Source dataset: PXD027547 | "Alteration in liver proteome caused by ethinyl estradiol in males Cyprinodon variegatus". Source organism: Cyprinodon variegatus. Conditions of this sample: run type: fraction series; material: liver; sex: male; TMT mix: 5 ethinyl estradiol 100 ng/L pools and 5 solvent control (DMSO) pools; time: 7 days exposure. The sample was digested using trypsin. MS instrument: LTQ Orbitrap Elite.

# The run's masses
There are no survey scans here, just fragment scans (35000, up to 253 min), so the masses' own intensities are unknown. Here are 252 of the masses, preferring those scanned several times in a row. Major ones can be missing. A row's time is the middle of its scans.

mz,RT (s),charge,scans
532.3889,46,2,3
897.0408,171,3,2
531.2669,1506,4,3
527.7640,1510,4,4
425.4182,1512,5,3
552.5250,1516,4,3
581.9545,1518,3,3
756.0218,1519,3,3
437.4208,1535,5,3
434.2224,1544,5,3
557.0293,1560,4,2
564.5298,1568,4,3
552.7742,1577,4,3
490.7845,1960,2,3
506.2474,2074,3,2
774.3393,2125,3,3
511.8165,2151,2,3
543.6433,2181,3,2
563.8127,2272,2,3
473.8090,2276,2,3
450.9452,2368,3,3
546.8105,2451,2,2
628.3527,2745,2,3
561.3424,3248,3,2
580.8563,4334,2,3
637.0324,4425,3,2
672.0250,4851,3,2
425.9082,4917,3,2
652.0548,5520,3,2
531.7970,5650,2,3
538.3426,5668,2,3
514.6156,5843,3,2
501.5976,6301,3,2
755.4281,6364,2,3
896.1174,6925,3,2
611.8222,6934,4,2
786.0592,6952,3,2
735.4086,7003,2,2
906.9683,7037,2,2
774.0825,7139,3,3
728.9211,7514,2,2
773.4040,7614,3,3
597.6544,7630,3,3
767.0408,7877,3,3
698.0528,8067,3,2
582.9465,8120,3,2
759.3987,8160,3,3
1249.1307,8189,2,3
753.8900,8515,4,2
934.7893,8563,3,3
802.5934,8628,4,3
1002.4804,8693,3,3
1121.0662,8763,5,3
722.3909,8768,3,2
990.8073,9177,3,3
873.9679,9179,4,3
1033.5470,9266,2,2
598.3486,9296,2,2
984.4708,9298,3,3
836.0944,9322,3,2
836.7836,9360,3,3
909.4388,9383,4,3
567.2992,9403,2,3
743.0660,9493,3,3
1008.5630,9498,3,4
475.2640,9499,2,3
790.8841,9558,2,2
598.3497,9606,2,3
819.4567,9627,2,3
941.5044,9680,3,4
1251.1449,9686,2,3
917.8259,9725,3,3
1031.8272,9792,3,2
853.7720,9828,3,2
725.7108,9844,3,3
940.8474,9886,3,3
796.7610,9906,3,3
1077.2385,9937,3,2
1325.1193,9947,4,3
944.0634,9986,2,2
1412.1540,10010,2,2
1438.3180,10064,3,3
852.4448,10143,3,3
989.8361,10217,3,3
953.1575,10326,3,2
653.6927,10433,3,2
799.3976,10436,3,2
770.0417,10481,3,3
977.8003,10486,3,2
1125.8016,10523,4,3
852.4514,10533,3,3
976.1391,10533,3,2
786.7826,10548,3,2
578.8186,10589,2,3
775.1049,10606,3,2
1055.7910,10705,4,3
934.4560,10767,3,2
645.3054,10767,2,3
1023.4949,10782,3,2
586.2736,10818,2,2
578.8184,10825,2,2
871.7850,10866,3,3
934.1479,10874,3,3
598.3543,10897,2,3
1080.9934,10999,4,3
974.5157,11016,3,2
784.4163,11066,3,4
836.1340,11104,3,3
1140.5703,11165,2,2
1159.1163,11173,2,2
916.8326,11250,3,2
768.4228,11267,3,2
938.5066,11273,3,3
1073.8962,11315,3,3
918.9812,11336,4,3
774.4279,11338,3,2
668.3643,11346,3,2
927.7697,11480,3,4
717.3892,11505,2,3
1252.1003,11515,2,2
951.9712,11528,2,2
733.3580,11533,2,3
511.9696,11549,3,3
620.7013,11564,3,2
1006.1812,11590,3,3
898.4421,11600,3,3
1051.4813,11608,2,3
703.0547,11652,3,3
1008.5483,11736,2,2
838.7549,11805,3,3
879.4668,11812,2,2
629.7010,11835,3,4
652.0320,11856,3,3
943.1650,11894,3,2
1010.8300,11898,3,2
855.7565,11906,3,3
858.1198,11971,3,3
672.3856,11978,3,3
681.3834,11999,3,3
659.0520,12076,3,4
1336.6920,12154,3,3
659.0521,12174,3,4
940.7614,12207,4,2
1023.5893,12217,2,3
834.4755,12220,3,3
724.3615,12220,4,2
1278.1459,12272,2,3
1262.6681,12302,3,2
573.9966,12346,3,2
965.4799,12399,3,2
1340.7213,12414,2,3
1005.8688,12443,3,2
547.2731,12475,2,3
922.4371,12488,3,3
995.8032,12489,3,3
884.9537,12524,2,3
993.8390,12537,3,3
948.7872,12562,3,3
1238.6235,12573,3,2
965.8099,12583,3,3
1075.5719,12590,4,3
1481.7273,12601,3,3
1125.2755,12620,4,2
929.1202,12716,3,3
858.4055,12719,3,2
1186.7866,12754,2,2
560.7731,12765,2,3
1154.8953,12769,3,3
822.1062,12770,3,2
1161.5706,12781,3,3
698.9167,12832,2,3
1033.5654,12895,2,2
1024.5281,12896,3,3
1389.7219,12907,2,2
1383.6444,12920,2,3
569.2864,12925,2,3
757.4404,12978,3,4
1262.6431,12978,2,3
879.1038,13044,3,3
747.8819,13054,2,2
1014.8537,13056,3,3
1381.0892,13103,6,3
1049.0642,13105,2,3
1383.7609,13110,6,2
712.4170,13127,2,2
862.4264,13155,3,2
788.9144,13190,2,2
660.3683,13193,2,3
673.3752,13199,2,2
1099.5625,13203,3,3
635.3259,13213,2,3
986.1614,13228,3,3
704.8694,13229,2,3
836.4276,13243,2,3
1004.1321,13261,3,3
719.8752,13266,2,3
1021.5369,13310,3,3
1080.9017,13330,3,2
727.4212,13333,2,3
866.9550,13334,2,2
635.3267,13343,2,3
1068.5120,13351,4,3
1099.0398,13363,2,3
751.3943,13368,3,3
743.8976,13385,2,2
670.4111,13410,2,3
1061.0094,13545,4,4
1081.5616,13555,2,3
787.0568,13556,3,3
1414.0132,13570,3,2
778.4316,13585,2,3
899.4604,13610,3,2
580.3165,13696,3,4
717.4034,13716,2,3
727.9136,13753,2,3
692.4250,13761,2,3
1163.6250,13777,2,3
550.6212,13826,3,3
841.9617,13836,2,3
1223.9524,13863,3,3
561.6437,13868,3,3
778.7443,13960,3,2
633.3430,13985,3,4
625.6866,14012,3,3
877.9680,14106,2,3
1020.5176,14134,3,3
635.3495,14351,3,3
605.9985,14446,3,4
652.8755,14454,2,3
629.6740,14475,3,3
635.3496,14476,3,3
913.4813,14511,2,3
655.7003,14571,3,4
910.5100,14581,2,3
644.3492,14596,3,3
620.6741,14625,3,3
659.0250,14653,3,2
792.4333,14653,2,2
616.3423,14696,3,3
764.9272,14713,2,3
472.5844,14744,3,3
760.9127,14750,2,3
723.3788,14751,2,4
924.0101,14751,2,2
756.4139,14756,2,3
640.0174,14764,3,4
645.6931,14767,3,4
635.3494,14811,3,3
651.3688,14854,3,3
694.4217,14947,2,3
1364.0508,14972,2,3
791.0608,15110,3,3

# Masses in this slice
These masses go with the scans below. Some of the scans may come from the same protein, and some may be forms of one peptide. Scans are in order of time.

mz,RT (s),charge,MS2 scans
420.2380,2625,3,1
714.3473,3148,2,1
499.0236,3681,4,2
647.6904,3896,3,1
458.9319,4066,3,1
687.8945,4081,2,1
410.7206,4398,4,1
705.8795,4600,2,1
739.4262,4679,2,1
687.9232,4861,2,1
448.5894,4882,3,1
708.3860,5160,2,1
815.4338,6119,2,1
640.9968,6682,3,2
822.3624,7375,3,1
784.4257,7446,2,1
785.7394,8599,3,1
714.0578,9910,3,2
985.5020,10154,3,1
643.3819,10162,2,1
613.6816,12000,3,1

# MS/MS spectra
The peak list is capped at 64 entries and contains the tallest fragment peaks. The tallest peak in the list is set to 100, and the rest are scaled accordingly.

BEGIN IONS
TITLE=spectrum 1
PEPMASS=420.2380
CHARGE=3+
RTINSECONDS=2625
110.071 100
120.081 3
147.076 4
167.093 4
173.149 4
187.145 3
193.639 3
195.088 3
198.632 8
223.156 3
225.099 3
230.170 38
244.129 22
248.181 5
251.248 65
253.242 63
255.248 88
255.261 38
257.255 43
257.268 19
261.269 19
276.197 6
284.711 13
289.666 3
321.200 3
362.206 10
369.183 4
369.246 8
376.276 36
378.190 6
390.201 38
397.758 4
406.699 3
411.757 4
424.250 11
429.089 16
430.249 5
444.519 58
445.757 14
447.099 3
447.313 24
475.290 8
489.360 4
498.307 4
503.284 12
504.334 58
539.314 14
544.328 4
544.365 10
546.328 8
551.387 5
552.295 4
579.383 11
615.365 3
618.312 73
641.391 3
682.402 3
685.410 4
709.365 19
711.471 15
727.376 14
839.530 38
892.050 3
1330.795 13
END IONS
Peptide candidates:
#1 (tmt)-C(cam)LDHGAK(tmt) (confidence 0.99)
Annotated peaks:
m/z 110.07: H immonium
m/z 230.17: cleaved tag
m/z 321.20: y4²⁺
m/z 362.21: a1
m/z 369.18: b4-H2O²⁺
m/z 376.28: y1
m/z 378.19: b4²⁺
m/z 390.20: b1
m/z 406.70: b5²⁺
m/z 447.31: y2
m/z 475.29: a2
m/z 503.28: b2
m/z 504.33: y3
m/z 618.31: b3
m/z 641.39: y4

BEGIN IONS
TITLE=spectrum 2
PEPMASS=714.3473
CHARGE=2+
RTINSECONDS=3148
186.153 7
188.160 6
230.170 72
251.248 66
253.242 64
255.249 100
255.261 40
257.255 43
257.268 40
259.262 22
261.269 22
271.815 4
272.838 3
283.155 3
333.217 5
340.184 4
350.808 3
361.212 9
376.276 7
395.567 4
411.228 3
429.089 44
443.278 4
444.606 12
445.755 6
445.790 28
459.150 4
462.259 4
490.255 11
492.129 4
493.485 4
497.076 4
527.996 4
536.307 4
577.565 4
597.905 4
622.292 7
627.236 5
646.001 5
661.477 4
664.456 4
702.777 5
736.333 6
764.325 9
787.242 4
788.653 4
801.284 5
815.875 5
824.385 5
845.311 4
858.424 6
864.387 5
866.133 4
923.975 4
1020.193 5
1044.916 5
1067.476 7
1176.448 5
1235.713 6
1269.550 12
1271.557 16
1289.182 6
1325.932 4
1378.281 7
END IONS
Peptide candidates:
#1 (tmt)-MEC(cam)NQC(cam)K(tmt) (confidence 0.90)
Annotated peaks:
m/z 230.17: cleaved tag
m/z 333.22: a1
m/z 361.21: b1
m/z 376.28: y1
m/z 462.26: a2
m/z 490.26: b2
m/z 536.31: y2
m/z 622.29: a3
m/z 736.33: a4
m/z 764.33: b4
m/z 1067.48: y6

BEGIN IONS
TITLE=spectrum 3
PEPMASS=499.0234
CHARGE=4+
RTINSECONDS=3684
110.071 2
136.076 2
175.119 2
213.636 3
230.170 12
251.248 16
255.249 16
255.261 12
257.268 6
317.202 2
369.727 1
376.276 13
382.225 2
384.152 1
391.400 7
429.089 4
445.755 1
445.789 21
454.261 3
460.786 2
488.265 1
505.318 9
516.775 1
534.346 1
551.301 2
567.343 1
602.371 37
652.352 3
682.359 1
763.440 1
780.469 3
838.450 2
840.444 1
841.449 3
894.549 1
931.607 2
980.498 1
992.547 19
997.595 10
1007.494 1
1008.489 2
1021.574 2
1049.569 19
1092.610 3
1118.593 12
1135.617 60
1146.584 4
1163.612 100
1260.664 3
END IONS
Peptide candidates:
#1 (tmt)-SHLGRPDGNPMPEK(tmt) (confidence 0.99)
Annotated peaks:
m/z 110.07: H immonium
m/z 230.17: cleaved tag
m/z 317.20: b1
m/z 376.28: y1
m/z 382.23: b5-NH3²⁺
m/z 384.15: int(PDGN)
m/z 454.26: b2
m/z 488.27: b7-NH3²⁺
m/z 505.32: y2
m/z 516.78: b8-NH3²⁺
m/z 567.34: b3
m/z 602.37: y3
m/z 763.44: b5-NH3
m/z 780.47: b5
m/z 992.55: b7
m/z 1021.57: a8
m/z 1049.57: b8
m/z 1135.62: a9
m/z 1146.58: b9-NH3
m/z 1163.61: b9
m/z 1260.66: b10

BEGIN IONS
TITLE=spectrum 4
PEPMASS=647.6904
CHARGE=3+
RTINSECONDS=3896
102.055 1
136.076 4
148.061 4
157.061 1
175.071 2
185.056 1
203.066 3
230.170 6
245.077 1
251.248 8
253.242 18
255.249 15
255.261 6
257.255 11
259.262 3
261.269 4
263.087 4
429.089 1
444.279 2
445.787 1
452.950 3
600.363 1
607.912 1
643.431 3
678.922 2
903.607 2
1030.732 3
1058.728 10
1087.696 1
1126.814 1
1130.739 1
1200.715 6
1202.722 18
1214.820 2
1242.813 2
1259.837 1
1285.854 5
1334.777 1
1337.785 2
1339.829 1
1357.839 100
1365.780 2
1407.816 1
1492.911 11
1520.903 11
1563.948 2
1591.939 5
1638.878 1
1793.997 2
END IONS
Peptide candidates:
#1 (tmt)-K(tmt)K(tmt)NPSDYASDE (confidence 0.99)
Annotated peaks:
m/z 102.06: E immonium
m/z 136.08: Y immonium
m/z 148.06: y1
m/z 175.07: int(SD-CO)
m/z 185.06: int(SD-H2O)
m/z 203.07: int(SD)
m/z 230.17: cleaved tag
m/z 245.08: y2-H2O
m/z 263.09: y2
m/z 1030.73: a3
m/z 1058.73: b3
m/z 1214.82: a5
m/z 1242.81: b5
m/z 1339.83: b6-H2O
m/z 1357.84: b6
m/z 1492.91: a7
m/z 1520.90: b7
m/z 1563.95: a8
m/z 1591.94: b8
m/z 1794.00: b10

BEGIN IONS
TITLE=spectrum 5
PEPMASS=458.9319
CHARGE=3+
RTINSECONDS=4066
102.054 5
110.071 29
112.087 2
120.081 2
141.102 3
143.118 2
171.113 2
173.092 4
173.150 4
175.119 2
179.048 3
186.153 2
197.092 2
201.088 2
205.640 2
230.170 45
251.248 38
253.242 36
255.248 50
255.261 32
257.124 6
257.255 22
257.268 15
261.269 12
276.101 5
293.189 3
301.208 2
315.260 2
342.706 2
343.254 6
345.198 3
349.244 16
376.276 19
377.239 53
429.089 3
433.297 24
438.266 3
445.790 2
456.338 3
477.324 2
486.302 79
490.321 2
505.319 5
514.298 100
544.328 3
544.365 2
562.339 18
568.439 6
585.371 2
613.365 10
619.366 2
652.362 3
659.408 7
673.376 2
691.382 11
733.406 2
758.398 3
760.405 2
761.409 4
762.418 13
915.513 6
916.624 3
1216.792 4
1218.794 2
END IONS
Peptide candidates:
#1 (tmt)-FHVAEEGK(tmt) (confidence 0.99)
Annotated peaks:
m/z 102.05: E immonium
m/z 110.07: H immonium
m/z 120.08: F immonium
m/z 143.12: int(VA-CO)
m/z 171.11: int(VA)
m/z 173.09: int(AE-CO)
m/z 201.09: int(AE)
m/z 230.17: cleaved tag
m/z 342.71: b4²⁺
m/z 349.24: a1
m/z 376.28: y1
m/z 377.24: b1
m/z 433.30: y2
m/z 486.30: a2
m/z 514.30: b2
m/z 544.33: y3-H2O
m/z 562.34: y3
m/z 585.37: a3
m/z 613.37: b3
m/z 673.38: y4-H2O
m/z 691.38: y4
m/z 762.42: y5

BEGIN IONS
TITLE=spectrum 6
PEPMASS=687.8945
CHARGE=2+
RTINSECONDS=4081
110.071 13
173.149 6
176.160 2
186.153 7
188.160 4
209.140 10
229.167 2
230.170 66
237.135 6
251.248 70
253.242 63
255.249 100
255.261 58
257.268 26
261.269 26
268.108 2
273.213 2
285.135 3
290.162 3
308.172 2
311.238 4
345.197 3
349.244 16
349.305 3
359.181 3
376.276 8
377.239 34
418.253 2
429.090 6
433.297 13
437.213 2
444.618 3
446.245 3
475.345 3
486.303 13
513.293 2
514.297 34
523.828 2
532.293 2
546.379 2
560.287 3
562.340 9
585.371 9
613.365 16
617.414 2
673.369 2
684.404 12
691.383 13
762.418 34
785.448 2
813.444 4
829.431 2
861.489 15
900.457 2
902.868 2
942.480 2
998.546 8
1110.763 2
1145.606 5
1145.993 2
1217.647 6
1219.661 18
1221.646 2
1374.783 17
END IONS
Same neutral mass as scan 5, at another charge and at about the same time. The peaks in common include that scan's b1, b2, b3, y1, y2, y3, y4 and y5.
Peptide candidates:
#1 (tmt)-FHVAEEGK(tmt) (confidence 0.99)
Annotated peaks:
m/z 110.07: H immonium
m/z 230.17: cleaved tag
m/z 308.17: int(HVA)
m/z 349.24: a1
m/z 376.28: y1
m/z 377.24: b1
m/z 433.30: y2
m/z 437.21: int(HVAE)
m/z 486.30: a2
m/z 514.30: b2
m/z 562.34: y3
m/z 585.37: a3
m/z 613.37: b3
m/z 673.37: y4-H2O
m/z 684.40: b4
m/z 691.38: y4
m/z 762.42: y5
m/z 785.45: a5
m/z 813.44: b5
m/z 861.49: y6
m/z 942.48: b6
m/z 998.55: y7
m/z 1374.78: p

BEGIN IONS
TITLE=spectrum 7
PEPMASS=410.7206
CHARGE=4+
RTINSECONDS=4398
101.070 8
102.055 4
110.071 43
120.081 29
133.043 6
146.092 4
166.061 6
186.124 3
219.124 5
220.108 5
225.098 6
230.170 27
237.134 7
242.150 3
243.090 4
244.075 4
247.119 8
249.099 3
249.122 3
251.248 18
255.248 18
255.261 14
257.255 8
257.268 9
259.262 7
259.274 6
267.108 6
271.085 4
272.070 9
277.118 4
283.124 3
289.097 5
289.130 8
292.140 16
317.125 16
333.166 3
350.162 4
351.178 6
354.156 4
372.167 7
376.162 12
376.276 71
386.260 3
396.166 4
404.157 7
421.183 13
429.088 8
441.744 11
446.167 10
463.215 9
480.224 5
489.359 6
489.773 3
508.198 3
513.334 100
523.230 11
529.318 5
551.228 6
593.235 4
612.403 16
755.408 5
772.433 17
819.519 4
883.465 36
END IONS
Peptide candidates:
#1 NVHEFLQC(cam)VHK(tmt) (confidence 0.99)
Annotated peaks:
m/z 101.07: Q immonium
m/z 102.06: E immonium
m/z 110.07: H immonium
m/z 120.08: F immonium
m/z 133.04: C(cam) immonium
m/z 186.12: a2
m/z 230.17: cleaved tag
m/z 237.13: int(VH)
m/z 242.15: int(LQ)
m/z 249.10: int(HE-H2O)
m/z 249.12: int(EF-CO)
m/z 267.11: int(HE)
m/z 277.12: int(EF)
m/z 289.10: int(QC(cam))
m/z 333.17: b3-H2O
m/z 351.18: b3
m/z 376.28: y1
m/z 480.22: b4
m/z 513.33: y2
m/z 612.40: y3
m/z 755.41: y4-NH3
m/z 772.43: y4
m/z 883.47: y5-NH3

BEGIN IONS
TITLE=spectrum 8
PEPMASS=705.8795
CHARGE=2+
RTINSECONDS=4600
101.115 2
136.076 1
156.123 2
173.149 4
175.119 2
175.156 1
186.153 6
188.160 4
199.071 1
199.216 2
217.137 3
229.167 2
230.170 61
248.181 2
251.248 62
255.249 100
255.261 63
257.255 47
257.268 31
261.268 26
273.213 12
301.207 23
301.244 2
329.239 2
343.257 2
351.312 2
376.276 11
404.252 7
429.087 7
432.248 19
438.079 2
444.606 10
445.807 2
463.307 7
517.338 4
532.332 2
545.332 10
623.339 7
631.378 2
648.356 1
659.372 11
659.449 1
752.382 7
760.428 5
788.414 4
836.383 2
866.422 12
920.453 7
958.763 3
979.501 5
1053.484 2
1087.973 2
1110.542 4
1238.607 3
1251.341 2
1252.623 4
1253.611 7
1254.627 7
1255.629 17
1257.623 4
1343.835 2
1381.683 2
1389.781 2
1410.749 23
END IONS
Peptide candidates:
#1 (tmt)-AMLNEC(cam)SK(tmt) (confidence 0.99)
Annotated peaks:
m/z 230.17: cleaved tag
m/z 273.21: a1
m/z 301.21: b1
m/z 376.28: y1
m/z 404.25: a2
m/z 432.25: b2
m/z 463.31: y2
m/z 517.34: a3
m/z 545.33: b3
m/z 623.34: y3
m/z 631.38: a4
m/z 659.37: b4
m/z 752.38: y4
m/z 788.41: b5
m/z 866.42: y5
m/z 979.50: y6
m/z 1110.54: y7
m/z 1410.75: p

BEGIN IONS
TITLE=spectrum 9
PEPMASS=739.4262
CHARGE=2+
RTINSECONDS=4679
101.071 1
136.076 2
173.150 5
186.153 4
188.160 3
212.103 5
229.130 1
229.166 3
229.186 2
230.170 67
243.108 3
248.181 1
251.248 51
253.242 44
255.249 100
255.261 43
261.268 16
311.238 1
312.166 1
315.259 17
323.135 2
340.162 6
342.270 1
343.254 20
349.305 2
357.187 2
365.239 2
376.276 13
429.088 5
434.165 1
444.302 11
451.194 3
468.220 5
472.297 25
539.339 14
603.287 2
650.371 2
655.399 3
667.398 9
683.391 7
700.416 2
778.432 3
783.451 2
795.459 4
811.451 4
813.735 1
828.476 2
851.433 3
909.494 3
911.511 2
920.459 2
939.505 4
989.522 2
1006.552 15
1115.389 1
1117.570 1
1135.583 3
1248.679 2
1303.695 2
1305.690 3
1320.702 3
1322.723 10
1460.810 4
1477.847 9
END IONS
Peptide candidates:
#1 (tmt)-LEPNQQYK(tmt) (confidence 0.99)
Annotated peaks:
m/z 101.07: Q immonium
m/z 136.08: Y immonium
m/z 230.17: cleaved tag
m/z 315.26: a1
m/z 340.16: int(PNQ)
m/z 343.25: b1
m/z 376.28: y1
m/z 444.30: a2
m/z 468.22: int(PNQQ)
m/z 472.30: b2
m/z 539.34: y2
m/z 650.37: y3-NH3
m/z 655.40: a4
m/z 667.40: y3
m/z 683.39: b4
m/z 778.43: y4-NH3
m/z 783.45: a5
m/z 795.46: y4
m/z 811.45: b5
m/z 909.49: y5
m/z 911.51: a6
m/z 939.51: b6
m/z 989.52: y6-NH3
m/z 1006.55: y6
m/z 1477.85: p

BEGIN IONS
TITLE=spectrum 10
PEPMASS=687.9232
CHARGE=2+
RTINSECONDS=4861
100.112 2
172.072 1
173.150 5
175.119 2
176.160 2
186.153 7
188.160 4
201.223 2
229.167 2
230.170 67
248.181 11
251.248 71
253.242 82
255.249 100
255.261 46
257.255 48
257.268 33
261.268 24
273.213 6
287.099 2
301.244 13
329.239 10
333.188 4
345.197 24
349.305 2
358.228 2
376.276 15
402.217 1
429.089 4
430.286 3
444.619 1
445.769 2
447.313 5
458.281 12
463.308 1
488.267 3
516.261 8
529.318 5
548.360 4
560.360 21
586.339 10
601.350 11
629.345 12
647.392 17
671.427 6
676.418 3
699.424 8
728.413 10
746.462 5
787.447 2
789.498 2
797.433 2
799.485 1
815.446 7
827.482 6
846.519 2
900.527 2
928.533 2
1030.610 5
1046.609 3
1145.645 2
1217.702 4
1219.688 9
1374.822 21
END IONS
Peptide candidates:
#1 (tmt)-VEAGLQTAK(tmt) (confidence 0.90)
Annotated peaks:
m/z 230.17: cleaved tag
m/z 301.24: a1
m/z 329.24: b1
m/z 376.28: y1
m/z 430.29: a2
m/z 447.31: y2
m/z 458.28: b2
m/z 529.32: b3
m/z 548.36: y3
m/z 586.34: b4
m/z 671.43: a5
m/z 676.42: y4
m/z 699.42: b5
m/z 789.50: y5
m/z 799.49: a6
m/z 827.48: b6
m/z 846.52: y6
m/z 900.53: y7-NH3
m/z 928.53: b7
m/z 1046.61: y8

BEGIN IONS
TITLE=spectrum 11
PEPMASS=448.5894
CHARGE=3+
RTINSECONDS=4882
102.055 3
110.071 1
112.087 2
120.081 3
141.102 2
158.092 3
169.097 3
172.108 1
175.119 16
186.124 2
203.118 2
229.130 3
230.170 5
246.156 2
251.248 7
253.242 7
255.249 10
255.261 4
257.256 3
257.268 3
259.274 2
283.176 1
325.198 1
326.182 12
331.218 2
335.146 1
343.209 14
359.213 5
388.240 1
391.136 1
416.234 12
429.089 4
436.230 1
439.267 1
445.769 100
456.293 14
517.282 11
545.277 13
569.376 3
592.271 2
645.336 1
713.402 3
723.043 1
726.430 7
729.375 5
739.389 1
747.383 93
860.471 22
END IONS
Peptide candidates:
#1 (tmt)-ASNLESGIPAR (confidence 0.99)
Annotated peaks:
m/z 102.06: E immonium
m/z 112.09: R-NH3 immonium
m/z 158.09: y1-NH3
m/z 172.11: y3²⁺
m/z 175.12: y1
m/z 229.13: y2-NH3
m/z 230.17: cleaved tag
m/z 246.16: y2
m/z 325.20: y3-H2O
m/z 326.18: y3-NH3
m/z 343.21: y3
m/z 388.24: b2
m/z 439.27: y4-NH3
m/z 456.29: y4

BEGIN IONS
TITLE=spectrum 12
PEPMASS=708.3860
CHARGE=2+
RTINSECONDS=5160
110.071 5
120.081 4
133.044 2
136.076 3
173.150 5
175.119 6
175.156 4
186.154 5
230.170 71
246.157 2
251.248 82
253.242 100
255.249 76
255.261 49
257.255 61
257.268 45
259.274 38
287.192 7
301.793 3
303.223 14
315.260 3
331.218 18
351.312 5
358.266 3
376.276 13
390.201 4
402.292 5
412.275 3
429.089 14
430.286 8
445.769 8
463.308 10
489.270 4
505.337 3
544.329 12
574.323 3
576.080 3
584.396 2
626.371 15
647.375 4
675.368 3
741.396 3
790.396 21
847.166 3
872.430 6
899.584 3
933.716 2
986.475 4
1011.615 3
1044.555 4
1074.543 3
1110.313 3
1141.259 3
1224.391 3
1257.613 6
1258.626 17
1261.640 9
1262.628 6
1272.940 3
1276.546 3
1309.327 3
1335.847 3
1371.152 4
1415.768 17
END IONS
Peptide candidates:
#1 (tmt)-TVNMDYSK(tmt) (confidence 0.99)
Annotated peaks:
m/z 136.08: Y immonium
m/z 230.17: cleaved tag
m/z 303.22: a1
m/z 331.22: b1
m/z 358.27: y1-H2O
m/z 376.28: y1
m/z 402.29: a2
m/z 412.28: b2-H2O
m/z 430.29: b2
m/z 463.31: y2
m/z 544.33: b3
m/z 626.37: y3
m/z 647.38: a4
m/z 675.37: b4
m/z 741.40: y4
m/z 790.40: b5
m/z 872.43: y5
m/z 986.48: y6
m/z 1415.77: p

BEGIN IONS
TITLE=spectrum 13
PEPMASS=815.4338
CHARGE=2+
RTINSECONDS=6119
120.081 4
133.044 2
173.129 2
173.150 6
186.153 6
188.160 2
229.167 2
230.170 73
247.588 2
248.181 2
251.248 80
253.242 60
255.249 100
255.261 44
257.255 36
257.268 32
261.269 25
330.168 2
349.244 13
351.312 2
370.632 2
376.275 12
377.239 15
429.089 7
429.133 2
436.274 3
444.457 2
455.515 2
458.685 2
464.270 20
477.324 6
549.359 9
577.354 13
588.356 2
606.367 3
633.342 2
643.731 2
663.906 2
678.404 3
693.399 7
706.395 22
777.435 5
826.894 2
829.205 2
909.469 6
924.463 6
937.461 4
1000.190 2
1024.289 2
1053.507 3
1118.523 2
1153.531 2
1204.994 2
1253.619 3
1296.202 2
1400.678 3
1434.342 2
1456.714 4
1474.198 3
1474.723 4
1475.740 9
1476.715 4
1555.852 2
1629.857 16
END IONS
Peptide candidates:
#1 (tmt)-FSIEAC(cam)SETK(tmt) (confidence 0.99)
Annotated peaks:
m/z 120.08: F immonium
m/z 133.04: C(cam) immonium
m/z 230.17: cleaved tag
m/z 330.17: int(SIE)
m/z 349.24: a1
m/z 376.28: y1
m/z 377.24: b1
m/z 436.27: a2
m/z 464.27: b2
m/z 477.32: y2
m/z 549.36: a3
m/z 577.35: b3
m/z 588.36: y3-H2O
m/z 606.37: y3
m/z 678.40: a4
m/z 693.40: y4
m/z 706.40: b4
m/z 777.44: b5
m/z 909.47: a6
m/z 924.46: y6
m/z 937.46: b6
m/z 1053.51: y7
m/z 1153.53: b8
m/z 1253.62: y9
m/z 1629.86: p

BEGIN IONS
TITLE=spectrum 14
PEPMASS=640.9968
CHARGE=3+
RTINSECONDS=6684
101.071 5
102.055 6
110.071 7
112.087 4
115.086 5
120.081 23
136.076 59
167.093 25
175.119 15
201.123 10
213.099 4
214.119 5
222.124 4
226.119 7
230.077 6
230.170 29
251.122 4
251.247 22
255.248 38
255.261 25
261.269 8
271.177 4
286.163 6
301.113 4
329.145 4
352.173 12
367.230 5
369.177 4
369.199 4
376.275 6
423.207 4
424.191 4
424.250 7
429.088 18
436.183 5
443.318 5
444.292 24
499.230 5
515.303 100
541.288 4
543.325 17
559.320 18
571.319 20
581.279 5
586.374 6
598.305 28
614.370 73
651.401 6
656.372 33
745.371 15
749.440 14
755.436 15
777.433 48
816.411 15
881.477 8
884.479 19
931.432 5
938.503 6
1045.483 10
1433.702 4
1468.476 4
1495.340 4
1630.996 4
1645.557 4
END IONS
Peptide candidates:
#1 (tmt)-LGDVYVNDAFGTAH(cam)R (confidence 0.90)
Annotated peaks:
m/z 110.07: H immonium
m/z 112.09: R-NH3 immonium
m/z 120.08: F immonium
m/z 136.08: Y immonium
m/z 175.12: y1
m/z 214.12: int(VN)
m/z 230.08: int(ND)
m/z 230.17: cleaved tag
m/z 301.11: int(NDA)
m/z 329.15: int(VND)
m/z 352.17: y2-NH3
m/z 369.20: y2
m/z 423.21: y3-NH3
m/z 424.19: int(GTAH(cam))
m/z 515.30: b3
m/z 541.29: y4
m/z 581.28: y5-NH3
m/z 586.37: a4
m/z 598.31: y5
m/z 614.37: b4
m/z 745.37: y6
m/z 749.44: a5
m/z 777.43: b5
m/z 816.41: y7
m/z 931.43: y8
m/z 1045.48: y9

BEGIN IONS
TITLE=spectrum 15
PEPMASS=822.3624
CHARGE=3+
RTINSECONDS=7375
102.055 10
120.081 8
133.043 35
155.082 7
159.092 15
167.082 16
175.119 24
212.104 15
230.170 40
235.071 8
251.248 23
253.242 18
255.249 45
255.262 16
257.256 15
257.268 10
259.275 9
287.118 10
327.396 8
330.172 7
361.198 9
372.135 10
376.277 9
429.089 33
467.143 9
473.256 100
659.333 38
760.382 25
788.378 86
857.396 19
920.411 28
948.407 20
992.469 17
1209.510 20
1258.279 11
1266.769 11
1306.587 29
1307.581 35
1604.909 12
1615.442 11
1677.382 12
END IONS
Peptide candidates:
#1 (tmt)-AGDWEC(cam)PNPGC(cam)GNQNFAWR (confidence 0.99)
Annotated peaks:
m/z 102.06: E immonium
m/z 120.08: F immonium
m/z 133.04: C(cam) immonium
m/z 155.08: int(PG)
m/z 159.09: W immonium
m/z 175.12: y1
m/z 212.10: int(PN)
m/z 230.17: cleaved tag
m/z 361.20: y2
m/z 372.14: int(C(cam)PN)
m/z 473.26: b3
m/z 659.33: b4
m/z 760.38: a5
m/z 788.38: b5
m/z 920.41: a6
m/z 948.41: b6
m/z 992.47: y8

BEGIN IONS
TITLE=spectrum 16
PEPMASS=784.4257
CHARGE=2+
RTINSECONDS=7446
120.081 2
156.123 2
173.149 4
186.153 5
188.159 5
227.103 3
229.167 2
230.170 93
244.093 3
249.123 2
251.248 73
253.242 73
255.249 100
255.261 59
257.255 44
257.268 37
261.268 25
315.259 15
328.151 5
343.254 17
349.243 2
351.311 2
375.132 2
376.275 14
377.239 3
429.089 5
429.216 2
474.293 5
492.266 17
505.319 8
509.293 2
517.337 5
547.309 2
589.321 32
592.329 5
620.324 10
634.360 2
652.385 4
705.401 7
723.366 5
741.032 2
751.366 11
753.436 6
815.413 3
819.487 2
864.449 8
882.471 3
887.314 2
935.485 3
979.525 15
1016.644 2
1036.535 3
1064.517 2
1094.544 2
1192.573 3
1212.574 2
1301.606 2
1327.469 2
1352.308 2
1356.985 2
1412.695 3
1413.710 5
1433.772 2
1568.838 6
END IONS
Peptide candidates:
#1 (tmt)-IMDPETFEK(tmt) (confidence 0.99)
Annotated peaks:
m/z 120.08: F immonium
m/z 230.17: cleaved tag
m/z 315.26: a1
m/z 343.25: b1
m/z 376.28: y1
m/z 474.29: b2
m/z 505.32: y2
m/z 589.32: b3
m/z 652.39: y3
m/z 753.44: y4
m/z 815.41: b5
m/z 882.47: y5
m/z 979.53: y6
m/z 1094.54: y7
m/z 1192.57: b8

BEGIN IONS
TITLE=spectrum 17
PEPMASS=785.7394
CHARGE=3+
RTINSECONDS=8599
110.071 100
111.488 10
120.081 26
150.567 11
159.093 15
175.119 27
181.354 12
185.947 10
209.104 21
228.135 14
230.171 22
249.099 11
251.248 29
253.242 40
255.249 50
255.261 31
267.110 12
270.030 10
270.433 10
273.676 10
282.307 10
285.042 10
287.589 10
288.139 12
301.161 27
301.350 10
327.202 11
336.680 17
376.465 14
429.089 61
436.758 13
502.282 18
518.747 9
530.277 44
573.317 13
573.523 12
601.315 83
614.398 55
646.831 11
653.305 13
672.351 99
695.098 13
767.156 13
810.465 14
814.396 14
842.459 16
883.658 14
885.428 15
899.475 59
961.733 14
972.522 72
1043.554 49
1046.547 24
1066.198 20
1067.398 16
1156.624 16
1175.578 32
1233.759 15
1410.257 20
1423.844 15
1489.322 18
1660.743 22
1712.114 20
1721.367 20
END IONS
Peptide candidates:
#1 (tmt)-DGQAAINFEHAWGDGVAVLR (confidence 0.99)
Annotated peaks:
m/z 110.07: H immonium
m/z 120.08: F immonium
m/z 159.09: W immonium
m/z 175.12: y1
m/z 209.10: int(HA)
m/z 228.14: int(IN)
m/z 230.17: cleaved tag
m/z 249.10: int(EH-H2O)
m/z 267.11: int(EH)
m/z 327.20: int(GVAV)
m/z 502.28: a3
m/z 530.28: b3
m/z 573.32: a4
m/z 601.32: b4
m/z 614.40: y6
m/z 672.35: b5
m/z 899.48: b7
m/z 972.52: y9
m/z 1043.55: y10
m/z 1046.55: b8
m/z 1175.58: b9

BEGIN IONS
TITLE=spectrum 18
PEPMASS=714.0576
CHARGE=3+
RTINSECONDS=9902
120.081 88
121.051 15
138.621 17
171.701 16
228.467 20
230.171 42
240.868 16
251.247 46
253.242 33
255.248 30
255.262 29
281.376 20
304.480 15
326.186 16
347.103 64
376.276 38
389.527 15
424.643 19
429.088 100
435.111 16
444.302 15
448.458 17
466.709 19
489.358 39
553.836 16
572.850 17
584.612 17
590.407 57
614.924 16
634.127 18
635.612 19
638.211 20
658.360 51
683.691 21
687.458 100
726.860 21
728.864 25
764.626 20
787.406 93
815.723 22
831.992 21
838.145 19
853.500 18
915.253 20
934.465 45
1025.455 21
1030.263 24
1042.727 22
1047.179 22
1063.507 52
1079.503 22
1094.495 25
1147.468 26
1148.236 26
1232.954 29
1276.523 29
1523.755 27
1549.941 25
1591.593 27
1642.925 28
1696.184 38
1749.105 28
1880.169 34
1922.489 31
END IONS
Peptide candidates:
#1 (tmt)-ELADEFEVGSFPTLK(tmt) (confidence 0.99)
Annotated peaks:
m/z 120.08: F immonium
m/z 230.17: cleaved tag
m/z 376.28: y1
m/z 444.30: a2
m/z 489.36: y2
m/z 590.41: y3
m/z 658.36: b4
m/z 687.46: y4
m/z 787.41: b5
m/z 934.47: b6
m/z 1063.51: b7

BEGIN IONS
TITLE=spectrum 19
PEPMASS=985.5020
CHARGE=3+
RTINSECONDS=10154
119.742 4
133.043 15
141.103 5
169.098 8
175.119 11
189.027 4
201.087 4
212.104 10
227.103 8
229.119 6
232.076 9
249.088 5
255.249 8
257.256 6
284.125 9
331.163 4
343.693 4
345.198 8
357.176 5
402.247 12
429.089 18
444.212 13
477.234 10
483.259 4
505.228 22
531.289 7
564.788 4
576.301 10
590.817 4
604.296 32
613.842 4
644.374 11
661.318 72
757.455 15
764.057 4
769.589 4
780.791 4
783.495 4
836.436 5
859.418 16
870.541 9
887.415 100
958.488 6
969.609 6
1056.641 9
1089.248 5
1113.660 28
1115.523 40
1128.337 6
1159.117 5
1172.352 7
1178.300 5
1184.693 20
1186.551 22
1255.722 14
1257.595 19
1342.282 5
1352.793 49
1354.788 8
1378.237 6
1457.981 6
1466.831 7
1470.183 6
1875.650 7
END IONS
Peptide candidates:
#1 (tmt)-DC(cam)VGPEVEAAC(cam)ANPAAGSVILLENLR (confidence 0.99)
Annotated peaks:
m/z 133.04: C(cam) immonium
m/z 141.10: int(PA-CO)
m/z 169.10: int(PA)
m/z 175.12: y1
m/z 201.09: int(EA)
m/z 212.10: int(NP)
m/z 227.10: int(PE)
m/z 229.12: int(EV)
m/z 232.08: int(AC(cam))
m/z 284.13: int(GPE)
m/z 345.20: b1
m/z 357.18: int(LEN)
m/z 402.25: y3
m/z 477.23: a2
m/z 483.26: int(PAAGSV)
m/z 505.23: b2
m/z 531.29: y4
m/z 576.30: a3
m/z 604.30: b3
m/z 644.37: y5
m/z 661.32: b4
m/z 757.46: y6
m/z 859.42: a6
m/z 870.54: y7
m/z 887.42: b6
m/z 969.61: y8
m/z 1056.64: y9
m/z 1113.66: y10
m/z 1115.52: b8
m/z 1184.69: y11
m/z 1186.55: b9
m/z 1255.72: y12
m/z 1257.60: b10
m/z 1352.79: y13
m/z 1466.83: y14

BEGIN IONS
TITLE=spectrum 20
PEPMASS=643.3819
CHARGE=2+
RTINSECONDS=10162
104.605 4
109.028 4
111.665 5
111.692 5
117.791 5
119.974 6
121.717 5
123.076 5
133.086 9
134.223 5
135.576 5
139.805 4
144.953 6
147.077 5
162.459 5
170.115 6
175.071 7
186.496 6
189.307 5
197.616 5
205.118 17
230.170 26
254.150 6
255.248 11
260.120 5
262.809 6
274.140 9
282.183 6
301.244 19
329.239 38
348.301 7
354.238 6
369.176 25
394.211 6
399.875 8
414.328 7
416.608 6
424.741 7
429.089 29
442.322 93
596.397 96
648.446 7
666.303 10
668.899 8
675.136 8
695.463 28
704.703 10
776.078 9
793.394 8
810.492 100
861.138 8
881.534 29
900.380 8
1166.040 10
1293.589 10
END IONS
Peptide candidates:
#1 (tmt)-VLPGVDALSSV (confidence 0.99)
Annotated peaks:
m/z 147.08: int(SS-CO)
m/z 175.07: int(SS)
m/z 205.12: y2
m/z 230.17: cleaved tag
m/z 254.15: int(PGV)
m/z 274.14: y3-H2O
m/z 301.24: a1
m/z 329.24: b1
m/z 369.18: int(PGVD)
m/z 414.33: a2
m/z 442.32: b2
m/z 596.40: b4
m/z 695.46: b5
m/z 810.49: b6
m/z 881.53: b7

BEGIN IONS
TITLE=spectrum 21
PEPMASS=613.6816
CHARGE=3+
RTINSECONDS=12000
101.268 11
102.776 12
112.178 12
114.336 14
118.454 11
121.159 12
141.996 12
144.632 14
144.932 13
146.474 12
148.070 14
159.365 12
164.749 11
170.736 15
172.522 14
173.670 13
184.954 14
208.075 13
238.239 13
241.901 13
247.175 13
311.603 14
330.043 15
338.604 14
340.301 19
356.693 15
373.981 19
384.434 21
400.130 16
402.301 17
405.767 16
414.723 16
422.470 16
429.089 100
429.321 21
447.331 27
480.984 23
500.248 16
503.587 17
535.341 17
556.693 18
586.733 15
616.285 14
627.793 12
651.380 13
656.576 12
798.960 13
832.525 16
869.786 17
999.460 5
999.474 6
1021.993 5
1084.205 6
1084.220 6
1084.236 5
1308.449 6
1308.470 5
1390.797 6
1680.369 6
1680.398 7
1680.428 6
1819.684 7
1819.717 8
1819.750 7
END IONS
Peptide candidates: unassigned

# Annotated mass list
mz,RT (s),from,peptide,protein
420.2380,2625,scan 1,(tmt)-C(cam)LDHGAK(tmt),Phosphoglycerate kinase (A0A3Q2CFU7)
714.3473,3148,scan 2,(tmt)-MEC(cam)NQC(cam)K(tmt),EWS RNA-binding protein 1b (A0A3Q2D020)
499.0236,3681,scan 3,(tmt)-SHLGRPDGNPMPEK(tmt),Phosphoglycerate kinase (A0A3Q2CFU7)
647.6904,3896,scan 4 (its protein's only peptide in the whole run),(tmt)-K(tmt)K(tmt)NPSDYASDE,Cytochrome b-c1 complex subunit 8 (A0A3Q2ED52) (rests on one peptide)
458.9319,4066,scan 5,(tmt)-FHVAEEGK(tmt),Phosphoglycerate kinase (A0A3Q2CFU7)
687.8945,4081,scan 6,(tmt)-FHVAEEGK(tmt),Phosphoglycerate kinase (A0A3Q2CFU7)
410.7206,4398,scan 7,NVHEFLQC(cam)VHK(tmt),"Carnitine O-palmitoyltransferase 2, mitochondrial (A0A3Q2CFS4)"
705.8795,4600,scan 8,(tmt)-AMLNEC(cam)SK(tmt),"Carnitine O-palmitoyltransferase 2, mitochondrial (A0A3Q2CFS4)"
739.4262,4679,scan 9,(tmt)-LEPNQQYK(tmt),a variant or close relative of Cytochrome c oxidase subunit NDUFA4 (A0A3Q2DK13)
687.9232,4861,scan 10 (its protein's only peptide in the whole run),(tmt)-VEAGLQTAK(tmt),Si:ch73-91k6.2 (A0A3Q2CJS9) (rests on one peptide)
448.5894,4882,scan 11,(tmt)-ASNLESGIPAR,-
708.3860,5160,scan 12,(tmt)-TVNMDYSK(tmt),Cytochrome c oxidase subunit NDUFA4 (A0A3Q2DK13)
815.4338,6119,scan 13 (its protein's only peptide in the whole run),(tmt)-FSIEAC(cam)SETK(tmt),Thromboxane-A synthase (A0A3Q2CI12) (rests on one peptide)
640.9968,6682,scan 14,(tmt)-LGDVYVNDAFGTAH(cam)R,Phosphoglycerate kinase (A0A3Q2CFU7)
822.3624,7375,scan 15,(tmt)-AGDWEC(cam)PNPGC(cam)GNQNFAWR,EWS RNA-binding protein 1b (A0A3Q2D020)
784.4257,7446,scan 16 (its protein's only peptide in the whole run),(tmt)-IMDPETFEK(tmt),CAAX prenyl protease (A0A3Q2GQ54) (rests on one peptide)
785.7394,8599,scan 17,(tmt)-DGQAAINFEHAWGDGVAVLR,"Carnitine O-palmitoyltransferase 2, mitochondrial (A0A3Q2CFS4)"
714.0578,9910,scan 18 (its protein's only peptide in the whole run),(tmt)-ELADEFEVGSFPTLK(tmt),Protein disulfide-isomerase (A0A3Q2FYL2) (rests on one peptide)
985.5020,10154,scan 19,(tmt)-DC(cam)VGPEVEAAC(cam)ANPAAGSVILLENLR,Phosphoglycerate kinase (A0A3Q2CFU7)
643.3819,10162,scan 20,(tmt)-VLPGVDALSSV,Phosphoglycerate kinase (A0A3Q2CFU7)
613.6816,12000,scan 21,unlabelled,-

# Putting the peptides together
- Scans 1, 3, 5, 6, 14, 19 and 20: 6 peptides of Phosphoglycerate kinase (A0A3Q2CFU7). These scans cover residues 50-56, 62-75, 98-131, 157-171 and 407-417 of its 417 residues.
- Scans 2 and 15: 2 peptides of EWS RNA-binding protein 1b (A0A3Q2D020). These scans cover residues 464-489 of its 602 residues.
- Scans 7, 8 and 17: 3 peptides of Carnitine O-palmitoyltransferase 2, mitochondrial (A0A3Q2CFS4). These scans cover residues 373-392, 540-547 and 642-652 of its 667 residues.
- Scans 9 and 12: 2 peptides of Cytochrome c oxidase subunit NDUFA4 (A0A3Q2DK13) or of its close relatives.